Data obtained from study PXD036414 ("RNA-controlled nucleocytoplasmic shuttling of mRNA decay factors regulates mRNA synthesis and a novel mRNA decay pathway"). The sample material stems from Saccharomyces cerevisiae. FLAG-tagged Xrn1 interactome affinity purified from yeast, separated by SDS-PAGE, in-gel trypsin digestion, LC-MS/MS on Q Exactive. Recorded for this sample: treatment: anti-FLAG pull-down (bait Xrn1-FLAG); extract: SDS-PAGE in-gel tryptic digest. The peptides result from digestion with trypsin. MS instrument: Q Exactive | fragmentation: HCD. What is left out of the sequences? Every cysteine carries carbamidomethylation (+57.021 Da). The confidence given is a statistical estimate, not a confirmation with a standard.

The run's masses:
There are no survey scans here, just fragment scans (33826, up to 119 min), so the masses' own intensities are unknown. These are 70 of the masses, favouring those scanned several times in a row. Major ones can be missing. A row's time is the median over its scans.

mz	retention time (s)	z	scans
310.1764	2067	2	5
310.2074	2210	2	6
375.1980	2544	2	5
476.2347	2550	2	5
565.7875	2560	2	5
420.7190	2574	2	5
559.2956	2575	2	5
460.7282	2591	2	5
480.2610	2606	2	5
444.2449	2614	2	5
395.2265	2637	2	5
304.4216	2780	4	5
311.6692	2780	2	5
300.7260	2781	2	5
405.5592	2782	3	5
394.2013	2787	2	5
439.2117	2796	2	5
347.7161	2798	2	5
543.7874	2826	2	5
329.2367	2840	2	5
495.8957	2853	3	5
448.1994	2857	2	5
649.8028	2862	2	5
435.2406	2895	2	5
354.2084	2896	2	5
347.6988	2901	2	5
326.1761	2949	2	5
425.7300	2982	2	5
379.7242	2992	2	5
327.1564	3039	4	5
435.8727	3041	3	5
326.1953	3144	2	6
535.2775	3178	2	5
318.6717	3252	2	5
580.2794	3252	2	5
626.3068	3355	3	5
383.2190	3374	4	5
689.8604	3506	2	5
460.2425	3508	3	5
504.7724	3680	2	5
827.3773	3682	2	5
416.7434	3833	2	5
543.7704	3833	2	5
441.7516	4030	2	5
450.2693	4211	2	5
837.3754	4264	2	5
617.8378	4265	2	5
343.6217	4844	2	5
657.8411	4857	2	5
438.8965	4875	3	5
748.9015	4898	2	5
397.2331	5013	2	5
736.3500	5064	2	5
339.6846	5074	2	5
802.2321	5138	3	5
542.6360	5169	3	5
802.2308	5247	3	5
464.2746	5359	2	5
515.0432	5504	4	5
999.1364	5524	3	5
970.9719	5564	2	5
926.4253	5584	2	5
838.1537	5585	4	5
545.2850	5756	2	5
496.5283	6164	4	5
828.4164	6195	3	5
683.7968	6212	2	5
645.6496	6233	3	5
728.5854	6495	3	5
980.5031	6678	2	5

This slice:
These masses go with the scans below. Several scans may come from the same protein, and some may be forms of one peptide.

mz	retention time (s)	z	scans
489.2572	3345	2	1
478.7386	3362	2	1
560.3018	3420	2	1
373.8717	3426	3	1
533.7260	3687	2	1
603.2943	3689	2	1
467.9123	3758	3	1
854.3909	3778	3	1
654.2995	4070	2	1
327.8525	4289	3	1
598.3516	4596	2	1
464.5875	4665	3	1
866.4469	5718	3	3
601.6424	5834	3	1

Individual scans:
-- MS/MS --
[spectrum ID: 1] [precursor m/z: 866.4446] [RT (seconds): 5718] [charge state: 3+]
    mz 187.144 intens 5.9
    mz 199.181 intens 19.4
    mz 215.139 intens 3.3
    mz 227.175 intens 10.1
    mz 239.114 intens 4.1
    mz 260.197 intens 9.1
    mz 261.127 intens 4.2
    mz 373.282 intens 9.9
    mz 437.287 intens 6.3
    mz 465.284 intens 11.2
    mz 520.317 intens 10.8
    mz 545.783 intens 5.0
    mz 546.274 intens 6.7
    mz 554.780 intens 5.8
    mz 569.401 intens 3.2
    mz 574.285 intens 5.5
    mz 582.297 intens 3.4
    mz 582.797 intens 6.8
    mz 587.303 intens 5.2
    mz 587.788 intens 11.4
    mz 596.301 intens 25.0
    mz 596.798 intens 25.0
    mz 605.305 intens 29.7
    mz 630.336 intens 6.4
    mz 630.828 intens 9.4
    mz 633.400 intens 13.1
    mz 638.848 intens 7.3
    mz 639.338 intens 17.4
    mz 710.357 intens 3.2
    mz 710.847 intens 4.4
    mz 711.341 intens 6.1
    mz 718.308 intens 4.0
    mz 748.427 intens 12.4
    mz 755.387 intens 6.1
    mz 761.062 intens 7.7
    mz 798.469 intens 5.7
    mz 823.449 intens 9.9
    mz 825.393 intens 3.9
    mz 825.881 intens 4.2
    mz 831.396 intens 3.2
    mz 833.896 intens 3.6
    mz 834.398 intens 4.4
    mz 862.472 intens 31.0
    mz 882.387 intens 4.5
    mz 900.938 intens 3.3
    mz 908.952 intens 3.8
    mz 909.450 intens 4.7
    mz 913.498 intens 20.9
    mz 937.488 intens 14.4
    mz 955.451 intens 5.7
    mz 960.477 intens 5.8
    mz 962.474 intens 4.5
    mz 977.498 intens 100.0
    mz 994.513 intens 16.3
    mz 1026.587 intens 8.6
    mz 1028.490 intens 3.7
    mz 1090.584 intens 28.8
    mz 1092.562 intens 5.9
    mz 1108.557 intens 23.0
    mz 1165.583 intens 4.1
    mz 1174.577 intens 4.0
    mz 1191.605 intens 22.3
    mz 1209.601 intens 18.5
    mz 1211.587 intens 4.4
Peak identities:
260.197  y2+ +LK
748.427  y6+
862.472  y7+ +N
596.798  y10++ +SEN
582.297  b11++
798.469  y7-CH4SO+
1174.577  y10-H2O+
587.788  y10-H2O++
582.797  b11++ isotope
ID: GIYKGDLAMVDQISENNLEVM[+15.9949]LK via the M+1 peak 35%
Protein: Transcription elongation factor SPT5 (SPT5, P27692), if the peptide is right

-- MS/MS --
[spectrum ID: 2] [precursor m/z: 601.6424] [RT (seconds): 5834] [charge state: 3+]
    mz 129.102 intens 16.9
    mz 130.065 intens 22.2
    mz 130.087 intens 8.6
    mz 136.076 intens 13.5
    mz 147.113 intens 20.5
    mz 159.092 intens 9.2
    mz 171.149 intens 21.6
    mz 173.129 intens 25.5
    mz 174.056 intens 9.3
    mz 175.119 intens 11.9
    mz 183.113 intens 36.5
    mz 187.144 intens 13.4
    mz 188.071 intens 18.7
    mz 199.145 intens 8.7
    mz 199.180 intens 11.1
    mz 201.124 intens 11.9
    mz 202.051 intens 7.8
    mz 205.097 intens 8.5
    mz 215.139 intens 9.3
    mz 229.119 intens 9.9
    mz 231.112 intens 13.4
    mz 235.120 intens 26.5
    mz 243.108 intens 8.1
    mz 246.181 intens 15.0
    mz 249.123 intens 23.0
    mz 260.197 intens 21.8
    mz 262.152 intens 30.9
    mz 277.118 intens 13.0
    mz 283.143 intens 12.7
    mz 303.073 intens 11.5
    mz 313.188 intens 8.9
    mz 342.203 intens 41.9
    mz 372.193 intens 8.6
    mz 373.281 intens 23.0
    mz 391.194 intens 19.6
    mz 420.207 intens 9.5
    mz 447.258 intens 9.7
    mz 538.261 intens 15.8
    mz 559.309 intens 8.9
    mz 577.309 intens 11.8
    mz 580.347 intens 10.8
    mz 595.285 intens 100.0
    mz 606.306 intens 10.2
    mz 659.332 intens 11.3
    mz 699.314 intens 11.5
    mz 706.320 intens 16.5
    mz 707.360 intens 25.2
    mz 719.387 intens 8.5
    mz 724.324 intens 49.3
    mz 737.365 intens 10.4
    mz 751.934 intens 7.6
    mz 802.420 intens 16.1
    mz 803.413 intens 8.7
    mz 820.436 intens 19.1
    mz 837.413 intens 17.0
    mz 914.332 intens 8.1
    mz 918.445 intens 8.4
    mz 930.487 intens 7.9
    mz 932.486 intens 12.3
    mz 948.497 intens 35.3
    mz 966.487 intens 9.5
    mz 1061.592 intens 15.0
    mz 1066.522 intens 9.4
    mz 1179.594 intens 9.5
Peak identities:
175.119  y1+ +R
262.152  y2+ +S
391.194  y3+ +E
538.261  y4+ +F
595.285  y5+ +G
724.324  y6+ +E
837.413  y7+ +L
1066.522  y9+ +TQ
1179.594  y10+ +I
707.360  y12++ +PH
277.118  b2+ +EF
706.320  y6-H2O+
372.193  b3-H2O+
606.306  b5-H2O+
719.387  b6-H2O+
820.436  b7-H2O+
948.497  b8-H2O+
1061.592  b9-H2O+
249.123  a2+
187.144  int IT-CO
205.097  int GF
215.139  int IT
235.120  int PH
577.309  int PHITQ
ID: EFLPHITQLEGFESR 99%
Protein: DNA-directed RNA polymerase II subunit RPB2 (RPB2, P08518)

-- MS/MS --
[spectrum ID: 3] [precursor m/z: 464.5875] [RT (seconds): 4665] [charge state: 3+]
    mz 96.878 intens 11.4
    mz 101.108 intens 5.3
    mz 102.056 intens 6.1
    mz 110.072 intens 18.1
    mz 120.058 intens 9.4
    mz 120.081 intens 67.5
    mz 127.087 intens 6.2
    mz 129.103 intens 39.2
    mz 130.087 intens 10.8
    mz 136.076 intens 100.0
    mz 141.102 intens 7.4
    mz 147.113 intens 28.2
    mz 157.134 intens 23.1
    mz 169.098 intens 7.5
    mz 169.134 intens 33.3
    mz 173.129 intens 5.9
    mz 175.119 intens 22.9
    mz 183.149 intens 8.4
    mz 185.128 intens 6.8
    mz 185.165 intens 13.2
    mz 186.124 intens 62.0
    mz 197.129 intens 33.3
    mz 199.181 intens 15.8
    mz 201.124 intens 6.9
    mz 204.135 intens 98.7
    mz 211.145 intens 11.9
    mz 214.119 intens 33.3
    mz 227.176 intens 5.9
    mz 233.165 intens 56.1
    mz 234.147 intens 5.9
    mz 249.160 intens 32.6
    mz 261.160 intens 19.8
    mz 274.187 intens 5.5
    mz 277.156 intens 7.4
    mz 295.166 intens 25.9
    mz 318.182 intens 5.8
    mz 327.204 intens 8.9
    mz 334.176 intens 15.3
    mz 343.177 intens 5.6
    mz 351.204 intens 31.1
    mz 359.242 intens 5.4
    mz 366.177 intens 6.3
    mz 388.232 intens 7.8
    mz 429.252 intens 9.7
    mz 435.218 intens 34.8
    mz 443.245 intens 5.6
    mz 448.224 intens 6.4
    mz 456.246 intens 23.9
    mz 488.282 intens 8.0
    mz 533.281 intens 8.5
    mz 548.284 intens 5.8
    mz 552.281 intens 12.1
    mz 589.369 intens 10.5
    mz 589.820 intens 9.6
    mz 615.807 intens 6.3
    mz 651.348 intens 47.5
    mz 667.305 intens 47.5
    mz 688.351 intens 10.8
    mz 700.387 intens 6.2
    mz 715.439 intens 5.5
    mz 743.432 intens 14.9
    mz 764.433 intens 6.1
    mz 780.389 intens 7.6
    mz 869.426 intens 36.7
Peak identities:
147.113  y1+ +K
234.147  y2+ +S
548.284  y4+ +WQ
343.177  y5++ +H
869.426  y7+ +PS
435.218  y7++
533.281  y9++ +PV
589.820  y10++ +I
214.119  b2+ +NV
327.204  b3+ +I
129.103  y1-H2O+
130.087  y1-NH3+
334.176  y5-H2O++
186.124  a2+
101.108  Imm-K
110.072  Imm-H
ID: NVIPVPSHWQSK 99%
Protein: Cold sensitive U2 snRNA suppressor 1 (CUS1, Q02554)
Probable co-eluting peptide: YLYEIAR (2+, m/z 464.25): y1+ 175.119, b2+ 277.156, y3+ 359.242, y4+ 488.282, y5+ 651.348, y6+ 764.433

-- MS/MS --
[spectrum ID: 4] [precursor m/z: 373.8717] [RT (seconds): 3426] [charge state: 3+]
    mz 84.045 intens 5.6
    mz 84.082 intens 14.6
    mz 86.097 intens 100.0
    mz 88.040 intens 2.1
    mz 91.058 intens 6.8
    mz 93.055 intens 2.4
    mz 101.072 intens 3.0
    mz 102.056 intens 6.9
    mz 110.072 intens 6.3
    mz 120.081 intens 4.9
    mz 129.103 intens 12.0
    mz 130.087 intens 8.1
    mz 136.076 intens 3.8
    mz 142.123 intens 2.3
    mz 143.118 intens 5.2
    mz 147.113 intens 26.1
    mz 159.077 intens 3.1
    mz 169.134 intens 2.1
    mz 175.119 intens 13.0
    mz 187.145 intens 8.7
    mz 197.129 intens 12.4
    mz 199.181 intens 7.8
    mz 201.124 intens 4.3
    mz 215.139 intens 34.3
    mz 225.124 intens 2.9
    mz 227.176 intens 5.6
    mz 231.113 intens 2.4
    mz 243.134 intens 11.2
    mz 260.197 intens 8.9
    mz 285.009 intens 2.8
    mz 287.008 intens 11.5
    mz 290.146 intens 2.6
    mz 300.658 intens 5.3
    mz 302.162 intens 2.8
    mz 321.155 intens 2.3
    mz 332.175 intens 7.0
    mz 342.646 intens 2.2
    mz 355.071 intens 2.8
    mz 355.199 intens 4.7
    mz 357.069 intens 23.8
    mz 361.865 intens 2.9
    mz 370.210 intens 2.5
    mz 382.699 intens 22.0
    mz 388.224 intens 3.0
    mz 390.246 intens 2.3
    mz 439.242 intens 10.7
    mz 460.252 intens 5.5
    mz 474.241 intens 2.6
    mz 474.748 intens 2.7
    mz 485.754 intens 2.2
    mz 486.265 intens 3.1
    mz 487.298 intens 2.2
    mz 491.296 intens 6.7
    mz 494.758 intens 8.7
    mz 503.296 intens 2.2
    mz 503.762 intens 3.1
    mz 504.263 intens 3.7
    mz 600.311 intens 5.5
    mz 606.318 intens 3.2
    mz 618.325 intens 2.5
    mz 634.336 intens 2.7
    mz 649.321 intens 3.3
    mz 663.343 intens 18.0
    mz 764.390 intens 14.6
Peak identities:
175.119  y1+ +R
390.246  y3+ +SK
491.296  y4+ +T
606.318  y5+ +D
663.343  y6+ +G
332.175  y6++
764.390  y7+ +T
382.699  y7++
439.242  y8++ +L
503.762  y9++ +E
243.134  b2+ +LE
494.758  y9-H2O++
225.124  b2-H2O+
215.139  a2+
159.077  int TG
84.045  Imm-E-H2O
84.082  Imm-K-NH3
86.097  Imm-L/I
88.040  Imm-D
102.056  Imm-E
504.263  y9++ isotope
ID: LELTGDTSKR 99%
Protein: Protein GCN20 (GCN20, P43535)

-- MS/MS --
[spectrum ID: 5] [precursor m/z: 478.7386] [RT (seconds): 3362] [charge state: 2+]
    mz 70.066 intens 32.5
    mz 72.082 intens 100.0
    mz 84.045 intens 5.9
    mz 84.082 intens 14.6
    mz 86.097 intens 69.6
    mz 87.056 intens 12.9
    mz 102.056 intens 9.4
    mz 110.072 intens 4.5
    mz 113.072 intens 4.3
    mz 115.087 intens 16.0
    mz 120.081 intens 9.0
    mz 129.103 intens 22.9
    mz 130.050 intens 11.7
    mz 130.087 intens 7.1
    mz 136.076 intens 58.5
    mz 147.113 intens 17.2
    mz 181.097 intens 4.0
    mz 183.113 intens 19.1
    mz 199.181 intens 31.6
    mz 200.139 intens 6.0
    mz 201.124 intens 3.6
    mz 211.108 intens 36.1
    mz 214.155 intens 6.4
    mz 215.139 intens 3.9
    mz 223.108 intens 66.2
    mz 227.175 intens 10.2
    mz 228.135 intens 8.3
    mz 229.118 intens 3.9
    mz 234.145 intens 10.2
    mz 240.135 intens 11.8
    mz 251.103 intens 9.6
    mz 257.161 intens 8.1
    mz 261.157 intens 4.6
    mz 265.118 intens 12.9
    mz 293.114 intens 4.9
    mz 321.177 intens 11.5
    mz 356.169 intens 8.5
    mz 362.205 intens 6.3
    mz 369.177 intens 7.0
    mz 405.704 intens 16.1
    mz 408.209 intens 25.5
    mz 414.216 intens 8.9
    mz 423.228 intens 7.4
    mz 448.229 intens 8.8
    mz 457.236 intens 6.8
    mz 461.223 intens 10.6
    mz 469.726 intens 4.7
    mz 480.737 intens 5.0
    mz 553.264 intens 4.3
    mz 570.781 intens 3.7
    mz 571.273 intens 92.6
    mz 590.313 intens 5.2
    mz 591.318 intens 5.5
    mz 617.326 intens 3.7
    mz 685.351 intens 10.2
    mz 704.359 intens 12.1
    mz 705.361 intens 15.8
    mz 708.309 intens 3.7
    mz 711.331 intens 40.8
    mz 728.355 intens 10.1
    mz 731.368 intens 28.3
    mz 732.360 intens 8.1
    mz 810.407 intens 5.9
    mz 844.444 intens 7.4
Peak identities:
147.113  y1+ +K
261.157  y2+ +N
617.326  y5+ +QDL
732.360  y6+ +D
423.228  y7++ +L
129.103  y1-H2O+
130.087  y1-NH3+
414.216  y7-H2O++
84.045  a1+
469.726  prec-H2O++
84.082  Imm-K-NH3
86.097  Imm-L/I
87.056  Imm-N
ID: [-17.0265]-QLDQDLNK 90%
Protein: Transcription elongation factor SPT5 (SPT5, P27692)

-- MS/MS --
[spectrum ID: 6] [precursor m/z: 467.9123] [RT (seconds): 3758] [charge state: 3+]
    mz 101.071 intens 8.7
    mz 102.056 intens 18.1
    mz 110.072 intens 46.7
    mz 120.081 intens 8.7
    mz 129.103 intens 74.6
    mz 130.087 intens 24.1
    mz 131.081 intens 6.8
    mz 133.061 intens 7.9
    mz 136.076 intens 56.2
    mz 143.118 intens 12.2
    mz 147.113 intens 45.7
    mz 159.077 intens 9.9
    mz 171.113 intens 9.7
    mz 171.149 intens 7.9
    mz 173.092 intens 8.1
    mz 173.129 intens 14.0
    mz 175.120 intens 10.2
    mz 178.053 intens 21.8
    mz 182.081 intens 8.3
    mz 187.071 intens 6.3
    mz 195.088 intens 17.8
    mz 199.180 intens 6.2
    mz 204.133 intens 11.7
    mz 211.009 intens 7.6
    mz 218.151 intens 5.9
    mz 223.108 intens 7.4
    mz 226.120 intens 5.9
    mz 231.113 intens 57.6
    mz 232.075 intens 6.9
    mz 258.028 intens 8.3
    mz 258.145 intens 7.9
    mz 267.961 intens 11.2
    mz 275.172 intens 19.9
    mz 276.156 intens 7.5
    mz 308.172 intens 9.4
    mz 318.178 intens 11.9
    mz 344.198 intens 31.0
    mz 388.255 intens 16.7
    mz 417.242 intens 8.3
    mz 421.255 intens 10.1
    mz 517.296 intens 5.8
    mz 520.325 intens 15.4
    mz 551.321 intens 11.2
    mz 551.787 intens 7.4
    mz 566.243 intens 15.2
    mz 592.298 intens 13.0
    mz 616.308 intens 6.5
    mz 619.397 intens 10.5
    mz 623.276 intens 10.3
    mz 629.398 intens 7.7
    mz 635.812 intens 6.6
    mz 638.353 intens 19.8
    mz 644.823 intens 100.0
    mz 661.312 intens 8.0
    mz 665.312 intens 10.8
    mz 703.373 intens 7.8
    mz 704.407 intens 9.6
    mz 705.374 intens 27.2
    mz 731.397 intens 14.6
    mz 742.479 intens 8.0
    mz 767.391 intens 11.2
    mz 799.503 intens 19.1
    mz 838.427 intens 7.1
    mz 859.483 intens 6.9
Peak identities:
147.113  y1+ +K
276.156  y2+ +E
517.296  y4+ +LQ
731.397  y6+ +DV
859.483  y7+ +K
551.787  y9++ +NE
616.308  y10++ +E
644.823  y11++ +G
171.113  b2+ +IG
129.103  y1-H2O+
130.087  y1-NH3+
258.145  y2-H2O+
635.812  y11-H2O++
143.118  a2+
101.071  Imm-Q
102.056  Imm-E
ID: IGENEKDVLQEK 99%
Protein: U2 snRNP component HSH155 (HSH155, P49955)
Probable co-eluting peptide: HGLIVVGNK (2+, m/z 468.79): b2+ 195.088, b3+ 308.172, y3+ 318.178, b4+ 421.255, b5+ 520.325, b6+ 619.397, y6+ 629.398, y7+ 742.479, y8+ 799.503

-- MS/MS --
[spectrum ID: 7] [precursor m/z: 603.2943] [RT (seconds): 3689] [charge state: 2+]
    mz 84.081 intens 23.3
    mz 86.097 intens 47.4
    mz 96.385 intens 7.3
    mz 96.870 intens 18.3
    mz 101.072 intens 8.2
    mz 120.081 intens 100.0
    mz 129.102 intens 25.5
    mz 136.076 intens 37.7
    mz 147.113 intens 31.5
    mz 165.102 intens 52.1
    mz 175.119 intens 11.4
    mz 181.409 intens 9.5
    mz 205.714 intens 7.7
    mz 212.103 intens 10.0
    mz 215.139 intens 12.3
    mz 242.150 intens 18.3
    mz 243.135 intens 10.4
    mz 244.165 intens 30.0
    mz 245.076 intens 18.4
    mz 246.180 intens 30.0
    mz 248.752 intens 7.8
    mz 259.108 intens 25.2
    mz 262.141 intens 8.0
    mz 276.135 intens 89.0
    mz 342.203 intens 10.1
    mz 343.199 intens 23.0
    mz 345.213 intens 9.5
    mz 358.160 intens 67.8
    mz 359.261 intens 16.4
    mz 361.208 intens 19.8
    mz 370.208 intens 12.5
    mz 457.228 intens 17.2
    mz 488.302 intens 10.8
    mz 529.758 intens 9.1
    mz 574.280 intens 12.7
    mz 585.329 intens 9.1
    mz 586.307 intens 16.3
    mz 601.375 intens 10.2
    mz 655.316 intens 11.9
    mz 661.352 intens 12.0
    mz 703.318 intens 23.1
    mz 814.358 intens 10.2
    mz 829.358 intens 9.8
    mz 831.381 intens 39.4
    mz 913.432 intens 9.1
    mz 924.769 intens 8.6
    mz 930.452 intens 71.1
Peak identities:
147.113  y1+ +K
244.165  y2+ +P
345.213  y3+ +T
574.280  y5+ +ND
703.318  y6+ +E
831.381  y7+ +Q
930.452  y8+ +V
529.758  y9++ +Q
276.135  b2+ +FQ
129.102  y1-H2O+
814.358  y7-NH3+
913.432  y8-NH3+
259.108  b2-NH3+
84.081  Imm-K-NH3
101.072  Imm-Q
120.081  Imm-F
ID: FQVQENDTPK 99%
Protein: Cold sensitive U2 snRNA suppressor 1 (CUS1, Q02554)

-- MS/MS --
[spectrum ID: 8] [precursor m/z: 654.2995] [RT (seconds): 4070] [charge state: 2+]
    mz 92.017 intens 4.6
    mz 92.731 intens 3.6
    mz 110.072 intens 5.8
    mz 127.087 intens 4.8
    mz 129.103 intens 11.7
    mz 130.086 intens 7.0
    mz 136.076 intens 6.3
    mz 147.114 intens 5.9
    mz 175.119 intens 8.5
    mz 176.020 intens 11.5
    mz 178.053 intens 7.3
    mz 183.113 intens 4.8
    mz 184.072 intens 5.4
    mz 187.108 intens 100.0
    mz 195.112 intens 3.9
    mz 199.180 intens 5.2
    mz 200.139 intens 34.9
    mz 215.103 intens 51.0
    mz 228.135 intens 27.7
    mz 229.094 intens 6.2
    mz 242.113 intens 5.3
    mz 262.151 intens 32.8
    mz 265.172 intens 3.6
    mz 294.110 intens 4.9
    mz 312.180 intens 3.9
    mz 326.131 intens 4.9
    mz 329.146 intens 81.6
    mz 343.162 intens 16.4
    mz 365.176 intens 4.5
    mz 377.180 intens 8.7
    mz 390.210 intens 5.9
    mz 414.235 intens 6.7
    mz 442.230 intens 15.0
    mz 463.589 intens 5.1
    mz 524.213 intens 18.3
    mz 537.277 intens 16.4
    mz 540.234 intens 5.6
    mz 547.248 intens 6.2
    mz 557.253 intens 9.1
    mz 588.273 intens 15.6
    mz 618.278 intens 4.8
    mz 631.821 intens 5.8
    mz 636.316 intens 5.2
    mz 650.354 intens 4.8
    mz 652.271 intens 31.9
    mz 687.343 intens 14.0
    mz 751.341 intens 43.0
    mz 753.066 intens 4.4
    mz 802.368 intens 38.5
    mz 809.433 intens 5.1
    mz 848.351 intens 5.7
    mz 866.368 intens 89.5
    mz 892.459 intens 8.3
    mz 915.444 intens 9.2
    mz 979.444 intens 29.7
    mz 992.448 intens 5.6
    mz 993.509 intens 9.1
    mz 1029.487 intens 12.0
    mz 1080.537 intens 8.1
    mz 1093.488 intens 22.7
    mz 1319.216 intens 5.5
Peak identities:
175.119  y1+ +R
262.151  y2+ +S
377.180  y3+ +D
524.213  y4+ +M[+15.9949]
652.271  y5+ +Q
751.341  y6+ +V
866.368  y7+ +D
979.444  y8+ +L
1093.488  y9+ +N
547.248  y9++
215.103  b2+ +DV
329.146  b3+ +N
442.230  b4+ +L
557.253  b5+ +D
687.343  y6-CH4SO+
802.368  y7-CH4SO+
848.351  y7-H2O+
588.273  y10-NH3++
540.234  b5-NH3+
187.108  a2+
414.235  a4+
200.139  int NL-CO
228.135  int NL
343.162  int NLD
ID: DVNLDVQM[+15.9949]DSR 99%
Protein: Protein GCN20 (GCN20, P43535)

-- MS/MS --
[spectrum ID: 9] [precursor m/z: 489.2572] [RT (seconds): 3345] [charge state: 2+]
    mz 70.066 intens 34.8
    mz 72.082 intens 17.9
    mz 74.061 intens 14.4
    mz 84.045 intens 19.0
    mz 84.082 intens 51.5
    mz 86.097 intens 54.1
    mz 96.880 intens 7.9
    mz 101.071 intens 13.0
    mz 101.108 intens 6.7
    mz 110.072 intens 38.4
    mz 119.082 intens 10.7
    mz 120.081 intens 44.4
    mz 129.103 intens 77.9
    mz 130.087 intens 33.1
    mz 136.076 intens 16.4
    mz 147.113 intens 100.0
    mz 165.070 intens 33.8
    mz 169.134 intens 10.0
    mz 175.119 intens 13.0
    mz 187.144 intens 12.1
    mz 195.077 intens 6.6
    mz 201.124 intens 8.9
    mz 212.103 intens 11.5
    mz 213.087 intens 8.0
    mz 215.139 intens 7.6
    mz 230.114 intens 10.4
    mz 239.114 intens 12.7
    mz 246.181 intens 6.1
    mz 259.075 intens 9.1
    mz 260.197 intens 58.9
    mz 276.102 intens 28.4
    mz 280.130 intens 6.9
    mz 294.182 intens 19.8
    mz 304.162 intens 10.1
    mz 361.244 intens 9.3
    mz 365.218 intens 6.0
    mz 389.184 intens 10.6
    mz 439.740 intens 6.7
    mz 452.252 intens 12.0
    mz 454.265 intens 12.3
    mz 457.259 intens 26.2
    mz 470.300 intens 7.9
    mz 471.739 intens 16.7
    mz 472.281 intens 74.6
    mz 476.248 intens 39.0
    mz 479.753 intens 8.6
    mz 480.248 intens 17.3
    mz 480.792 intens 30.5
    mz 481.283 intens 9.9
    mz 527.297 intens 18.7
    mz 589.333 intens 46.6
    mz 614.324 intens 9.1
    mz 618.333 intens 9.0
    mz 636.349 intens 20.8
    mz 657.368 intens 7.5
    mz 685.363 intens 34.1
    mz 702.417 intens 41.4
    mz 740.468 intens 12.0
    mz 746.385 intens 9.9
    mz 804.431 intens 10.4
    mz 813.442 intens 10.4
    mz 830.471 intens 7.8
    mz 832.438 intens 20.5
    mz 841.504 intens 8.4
Peak identities:
147.113  y1+ +K
476.248  y5+
589.333  y6+ +L
702.417  y7+ +L
830.471  y8+ +Q
276.102  b2+ +M[+15.9949]Q
389.184  b3+ +L
129.103  y1-H2O+
130.087  y1-NH3+
230.114  y5-NH3++
813.442  y8-NH3+
212.103  b2-CH4SO+
259.075  b2-NH3+
457.259  prec-CH4SO++
480.248  prec-H2O++
84.045  Imm-Q-NH3
84.082  Imm-K-NH3
86.097  Imm-L/I
101.071  Imm-Q
101.108  Imm-K
ID: M[+15.9949]QLLSGGQK 99%
Protein: Protein GCN20 (GCN20, P43535)

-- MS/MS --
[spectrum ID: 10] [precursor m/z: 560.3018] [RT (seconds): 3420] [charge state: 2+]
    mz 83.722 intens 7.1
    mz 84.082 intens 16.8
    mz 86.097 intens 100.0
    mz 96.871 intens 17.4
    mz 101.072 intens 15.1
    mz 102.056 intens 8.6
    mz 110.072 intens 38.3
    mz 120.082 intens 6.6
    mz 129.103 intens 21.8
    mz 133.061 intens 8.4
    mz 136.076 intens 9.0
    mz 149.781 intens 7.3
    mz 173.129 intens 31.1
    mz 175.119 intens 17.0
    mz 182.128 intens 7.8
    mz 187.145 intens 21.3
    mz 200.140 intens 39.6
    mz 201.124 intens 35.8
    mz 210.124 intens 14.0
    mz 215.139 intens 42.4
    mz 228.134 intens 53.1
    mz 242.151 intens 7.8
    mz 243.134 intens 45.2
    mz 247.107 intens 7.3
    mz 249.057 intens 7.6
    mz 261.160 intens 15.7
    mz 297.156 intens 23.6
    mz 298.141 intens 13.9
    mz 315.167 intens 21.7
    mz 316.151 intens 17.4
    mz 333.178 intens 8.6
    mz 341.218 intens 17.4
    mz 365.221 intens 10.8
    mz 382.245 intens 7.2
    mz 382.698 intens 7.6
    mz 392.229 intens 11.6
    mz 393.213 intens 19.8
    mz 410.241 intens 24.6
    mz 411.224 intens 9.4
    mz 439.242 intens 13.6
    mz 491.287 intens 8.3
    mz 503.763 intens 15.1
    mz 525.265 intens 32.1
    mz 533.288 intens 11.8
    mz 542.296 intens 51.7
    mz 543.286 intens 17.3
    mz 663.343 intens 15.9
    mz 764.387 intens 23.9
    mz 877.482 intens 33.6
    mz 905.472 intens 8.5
The same neutral mass as scan 4, in a different charge state and at about the same time. The peaks in common include scan 4's b2+, y1+, y4+, y6+, y7+, y7++, y8++ and y9++.
Peak identities:
175.119  y1+ +R
491.287  y4+ +TSK
663.343  y6+ +GD
764.387  y7+ +T
382.698  y7++
877.482  y8+ +L
439.242  y8++
503.763  y9++ +E
243.134  b2+ +LE
215.139  a2+
84.082  Imm-K-NH3
86.097  Imm-L/I
102.056  Imm-E
ID: LELTGDTSKR 90%
Protein: Protein GCN20 (GCN20, P43535)

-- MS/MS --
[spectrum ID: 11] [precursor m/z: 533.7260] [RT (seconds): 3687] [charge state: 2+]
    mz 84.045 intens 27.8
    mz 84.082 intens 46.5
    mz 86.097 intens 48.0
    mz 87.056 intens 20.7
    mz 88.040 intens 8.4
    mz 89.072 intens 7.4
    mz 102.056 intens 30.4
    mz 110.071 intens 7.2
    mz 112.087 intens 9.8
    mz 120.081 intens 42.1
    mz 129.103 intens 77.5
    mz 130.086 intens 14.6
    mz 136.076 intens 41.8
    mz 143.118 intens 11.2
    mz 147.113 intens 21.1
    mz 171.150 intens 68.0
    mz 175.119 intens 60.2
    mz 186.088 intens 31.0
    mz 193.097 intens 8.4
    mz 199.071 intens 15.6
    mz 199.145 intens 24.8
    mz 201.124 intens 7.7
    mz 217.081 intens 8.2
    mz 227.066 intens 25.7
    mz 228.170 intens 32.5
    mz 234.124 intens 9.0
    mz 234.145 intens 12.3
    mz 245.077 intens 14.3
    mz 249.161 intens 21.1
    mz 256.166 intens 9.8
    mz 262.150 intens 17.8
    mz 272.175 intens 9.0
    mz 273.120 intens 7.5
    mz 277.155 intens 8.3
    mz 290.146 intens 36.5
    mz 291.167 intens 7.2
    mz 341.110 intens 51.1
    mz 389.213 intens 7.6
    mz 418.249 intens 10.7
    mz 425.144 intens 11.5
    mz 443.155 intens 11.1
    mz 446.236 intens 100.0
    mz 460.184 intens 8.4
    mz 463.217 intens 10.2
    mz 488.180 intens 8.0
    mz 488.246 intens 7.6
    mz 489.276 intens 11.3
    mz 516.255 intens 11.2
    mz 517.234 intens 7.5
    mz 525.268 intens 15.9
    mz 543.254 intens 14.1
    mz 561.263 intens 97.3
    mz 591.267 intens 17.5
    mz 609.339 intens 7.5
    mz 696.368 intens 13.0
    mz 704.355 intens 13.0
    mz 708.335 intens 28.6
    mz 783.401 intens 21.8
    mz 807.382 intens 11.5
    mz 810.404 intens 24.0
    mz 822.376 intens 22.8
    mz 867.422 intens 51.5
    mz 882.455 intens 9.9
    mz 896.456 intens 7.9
Peak identities:
175.119  y1+ +R
290.146  y2+ +D
389.213  y3+ +V
446.236  y4+ +G
561.263  y5+ +D
708.335  y6+ +F
822.376  y7+ +N
245.077  b2+ +ED
273.120  y2-NH3+
543.254  y5-H2O+
227.066  b2-H2O+
341.110  b3-H2O+
488.180  b4-H2O+
102.056  a1+
217.081  a2+
84.045  Imm-E-H2O
87.056  Imm-N
88.040  Imm-D
112.087  Imm-R-NH3
120.081  Imm-F
ID: EDNFDGVDR 99%
Protein: Vacuolar transporter chaperone complex subunit 4 (VTC4, P47075)

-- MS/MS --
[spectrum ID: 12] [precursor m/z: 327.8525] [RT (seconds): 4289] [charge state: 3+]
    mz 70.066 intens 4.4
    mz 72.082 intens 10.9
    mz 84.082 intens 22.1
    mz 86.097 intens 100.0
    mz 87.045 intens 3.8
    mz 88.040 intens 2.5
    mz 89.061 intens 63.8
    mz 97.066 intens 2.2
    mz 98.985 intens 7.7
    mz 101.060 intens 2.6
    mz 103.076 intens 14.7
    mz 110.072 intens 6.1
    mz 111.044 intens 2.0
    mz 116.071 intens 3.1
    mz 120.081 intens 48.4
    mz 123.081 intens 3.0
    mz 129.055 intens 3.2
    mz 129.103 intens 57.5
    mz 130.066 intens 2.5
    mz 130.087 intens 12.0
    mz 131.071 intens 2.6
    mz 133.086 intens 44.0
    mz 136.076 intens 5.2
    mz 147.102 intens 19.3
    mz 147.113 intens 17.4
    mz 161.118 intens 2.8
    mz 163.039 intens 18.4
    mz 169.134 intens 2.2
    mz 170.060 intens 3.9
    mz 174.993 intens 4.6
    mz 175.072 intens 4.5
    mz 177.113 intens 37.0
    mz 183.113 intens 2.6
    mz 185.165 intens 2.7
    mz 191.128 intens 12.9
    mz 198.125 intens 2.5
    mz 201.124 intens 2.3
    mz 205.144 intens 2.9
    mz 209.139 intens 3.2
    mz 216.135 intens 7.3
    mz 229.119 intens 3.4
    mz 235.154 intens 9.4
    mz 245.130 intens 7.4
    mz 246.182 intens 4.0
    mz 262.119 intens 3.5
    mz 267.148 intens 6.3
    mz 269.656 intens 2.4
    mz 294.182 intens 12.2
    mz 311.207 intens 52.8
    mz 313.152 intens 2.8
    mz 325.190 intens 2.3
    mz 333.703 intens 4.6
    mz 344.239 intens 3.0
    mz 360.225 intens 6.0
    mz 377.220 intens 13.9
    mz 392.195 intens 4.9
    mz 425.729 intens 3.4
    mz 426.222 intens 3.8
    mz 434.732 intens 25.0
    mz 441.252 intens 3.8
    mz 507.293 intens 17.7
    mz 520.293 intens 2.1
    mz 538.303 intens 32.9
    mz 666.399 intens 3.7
Peak identities:
147.113  y1+ +K
294.182  y2+ +F
441.252  y3+ +F
538.303  y4+ +P
269.656  y4++
666.399  y5+ +K
333.703  y5++
377.220  y6++ +S
434.732  y7++ +D
229.119  b2+ +LD
129.103  y1-H2O+
130.087  y1-NH3+
520.293  y4-H2O+
325.190  y5-NH3++
425.729  y7-H2O++
426.222  y7-NH3++
201.124  a2+
392.195  int PFF
70.066  Imm-P
84.082  Imm-K-NH3
86.097  Imm-L/I
88.040  Imm-D
120.081  Imm-F
ID: LDSKPFFK 99%
Protein: Vacuolar transporter chaperone complex subunit 4 (VTC4, P47075)

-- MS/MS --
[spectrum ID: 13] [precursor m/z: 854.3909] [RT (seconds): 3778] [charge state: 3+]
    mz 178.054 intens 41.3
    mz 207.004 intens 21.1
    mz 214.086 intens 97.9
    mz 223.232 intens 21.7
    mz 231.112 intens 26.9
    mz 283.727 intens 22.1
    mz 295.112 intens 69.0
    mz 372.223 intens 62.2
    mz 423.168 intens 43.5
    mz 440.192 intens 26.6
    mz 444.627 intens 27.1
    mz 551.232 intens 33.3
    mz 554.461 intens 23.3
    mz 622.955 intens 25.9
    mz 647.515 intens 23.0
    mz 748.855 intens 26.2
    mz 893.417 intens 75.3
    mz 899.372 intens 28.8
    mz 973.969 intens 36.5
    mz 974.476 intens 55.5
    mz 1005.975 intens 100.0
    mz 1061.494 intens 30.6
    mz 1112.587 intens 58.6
Peak identities:
372.223  y3+ +PQK
1112.587  y10+
893.417  y15++
1005.975  y17++ +PQ
295.112  b2+ +FM[+15.9949]
423.168  b3+ +Q
551.232  b4+ +Q
973.969  y17-CH4SO++
1061.494  y18-NH3++
231.112  b2-CH4SO+
974.476  y17-CH4SO++ isotope
ID: FM[+15.9949]QQPQPEHM[+15.9949]YPVNQSNTPQK 90%
Protein: Protein WHI3 (WHI3, P34761)

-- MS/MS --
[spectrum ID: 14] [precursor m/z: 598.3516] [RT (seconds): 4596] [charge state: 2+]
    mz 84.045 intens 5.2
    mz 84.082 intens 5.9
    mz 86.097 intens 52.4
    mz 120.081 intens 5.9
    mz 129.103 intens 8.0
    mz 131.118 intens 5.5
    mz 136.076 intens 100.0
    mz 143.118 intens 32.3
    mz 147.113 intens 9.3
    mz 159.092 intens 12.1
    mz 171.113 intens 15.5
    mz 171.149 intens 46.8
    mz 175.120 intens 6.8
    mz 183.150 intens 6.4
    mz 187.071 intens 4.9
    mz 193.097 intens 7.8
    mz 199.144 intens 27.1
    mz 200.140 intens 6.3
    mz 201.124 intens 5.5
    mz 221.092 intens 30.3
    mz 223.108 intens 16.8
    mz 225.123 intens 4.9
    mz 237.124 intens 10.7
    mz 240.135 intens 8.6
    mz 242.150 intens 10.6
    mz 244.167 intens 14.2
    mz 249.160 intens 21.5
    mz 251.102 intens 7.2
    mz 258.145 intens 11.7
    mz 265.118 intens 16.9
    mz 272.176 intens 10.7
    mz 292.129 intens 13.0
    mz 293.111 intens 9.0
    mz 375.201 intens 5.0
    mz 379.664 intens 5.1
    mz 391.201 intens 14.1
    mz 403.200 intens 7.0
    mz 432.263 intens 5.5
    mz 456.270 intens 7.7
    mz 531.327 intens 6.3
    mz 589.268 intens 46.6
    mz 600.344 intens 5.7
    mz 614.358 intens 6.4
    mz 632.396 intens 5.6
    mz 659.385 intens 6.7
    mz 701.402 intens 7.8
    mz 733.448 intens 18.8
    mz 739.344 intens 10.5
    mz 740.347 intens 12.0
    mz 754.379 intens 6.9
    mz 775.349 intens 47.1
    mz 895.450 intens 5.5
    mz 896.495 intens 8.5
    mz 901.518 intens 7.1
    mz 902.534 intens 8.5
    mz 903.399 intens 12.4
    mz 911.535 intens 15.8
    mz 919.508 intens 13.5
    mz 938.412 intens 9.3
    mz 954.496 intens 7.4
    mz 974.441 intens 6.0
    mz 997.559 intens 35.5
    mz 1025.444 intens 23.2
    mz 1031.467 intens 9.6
Peak identities:
147.113  y1+ +K
632.396  y6+
733.448  y7+ +T
997.559  y9+ +TY
199.144  b2+ +VV
129.103  y1-H2O+
200.140  y2-H2O+
201.124  y2-NH3+
171.149  a2+
84.082  Imm-K-NH3
86.097  Imm-L/I
136.076  Imm-Y
ID: VVTYTTVTLAK 99%
Protein: U2 snRNP component HSH155 (HSH155, P49955)
Probable co-eluting peptide: GISYWGENNR (2+, m/z 598.28): b2+ 171.113, y1+ 175.120, b3+ 258.145, y5+ 589.268, y6+ 775.349, y7+ 938.412, y8+ 1025.444

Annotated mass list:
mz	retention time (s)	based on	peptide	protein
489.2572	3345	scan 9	M[+15.9949]QLLSGGQK	GCN20
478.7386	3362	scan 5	[-17.0265]-QLDQDLNK	SPT5
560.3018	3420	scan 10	LELTGDTSKR	GCN20
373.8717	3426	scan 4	LELTGDTSKR	GCN20
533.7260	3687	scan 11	EDNFDGVDR	VTC4
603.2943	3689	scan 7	FQVQENDTPK	CUS1
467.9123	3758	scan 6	IGENEKDVLQEK	HSH155
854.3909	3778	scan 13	FM[+15.9949]QQPQPEHM[+15.9949]YPVNQSNTPQK	WHI3
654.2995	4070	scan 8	DVNLDVQM[+15.9949]DSR	GCN20
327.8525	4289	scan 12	LDSKPFFK	VTC4
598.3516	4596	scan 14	VVTYTTVTLAK	HSH155
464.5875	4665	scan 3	NVIPVPSHWQSK	CUS1
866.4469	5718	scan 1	GIYKGDLAMVDQISENNLEVM[+15.9949]LK via the M+1 peak (only a guess)	SPT5, if the peptide is right
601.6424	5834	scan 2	EFLPHITQLEGFESR	RPB2

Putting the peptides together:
- Scans 3 and 7: 2 peptides of Cold sensitive U2 snRNA suppressor 1 (CUS1, Q02554). These scans cover residues 70-79 and 168-179 of its 436 residues.
- Scans 4, 8, 9 and 10: 3 peptides of Protein GCN20 (GCN20, P43535). These scans cover residues 88-97, 550-560 and 648-656 of its 752 residues.
- Scans 6 and 14: 2 peptides of U2 snRNP component HSH155 (HSH155, P49955). These scans cover residues 40-51 and 501-511 of its 971 residues.
- Scans 11 and 12: 2 peptides of Vacuolar transporter chaperone complex subunit 4 (VTC4, P47075). These scans cover residues 150-157 and 385-393 of its 721 residues.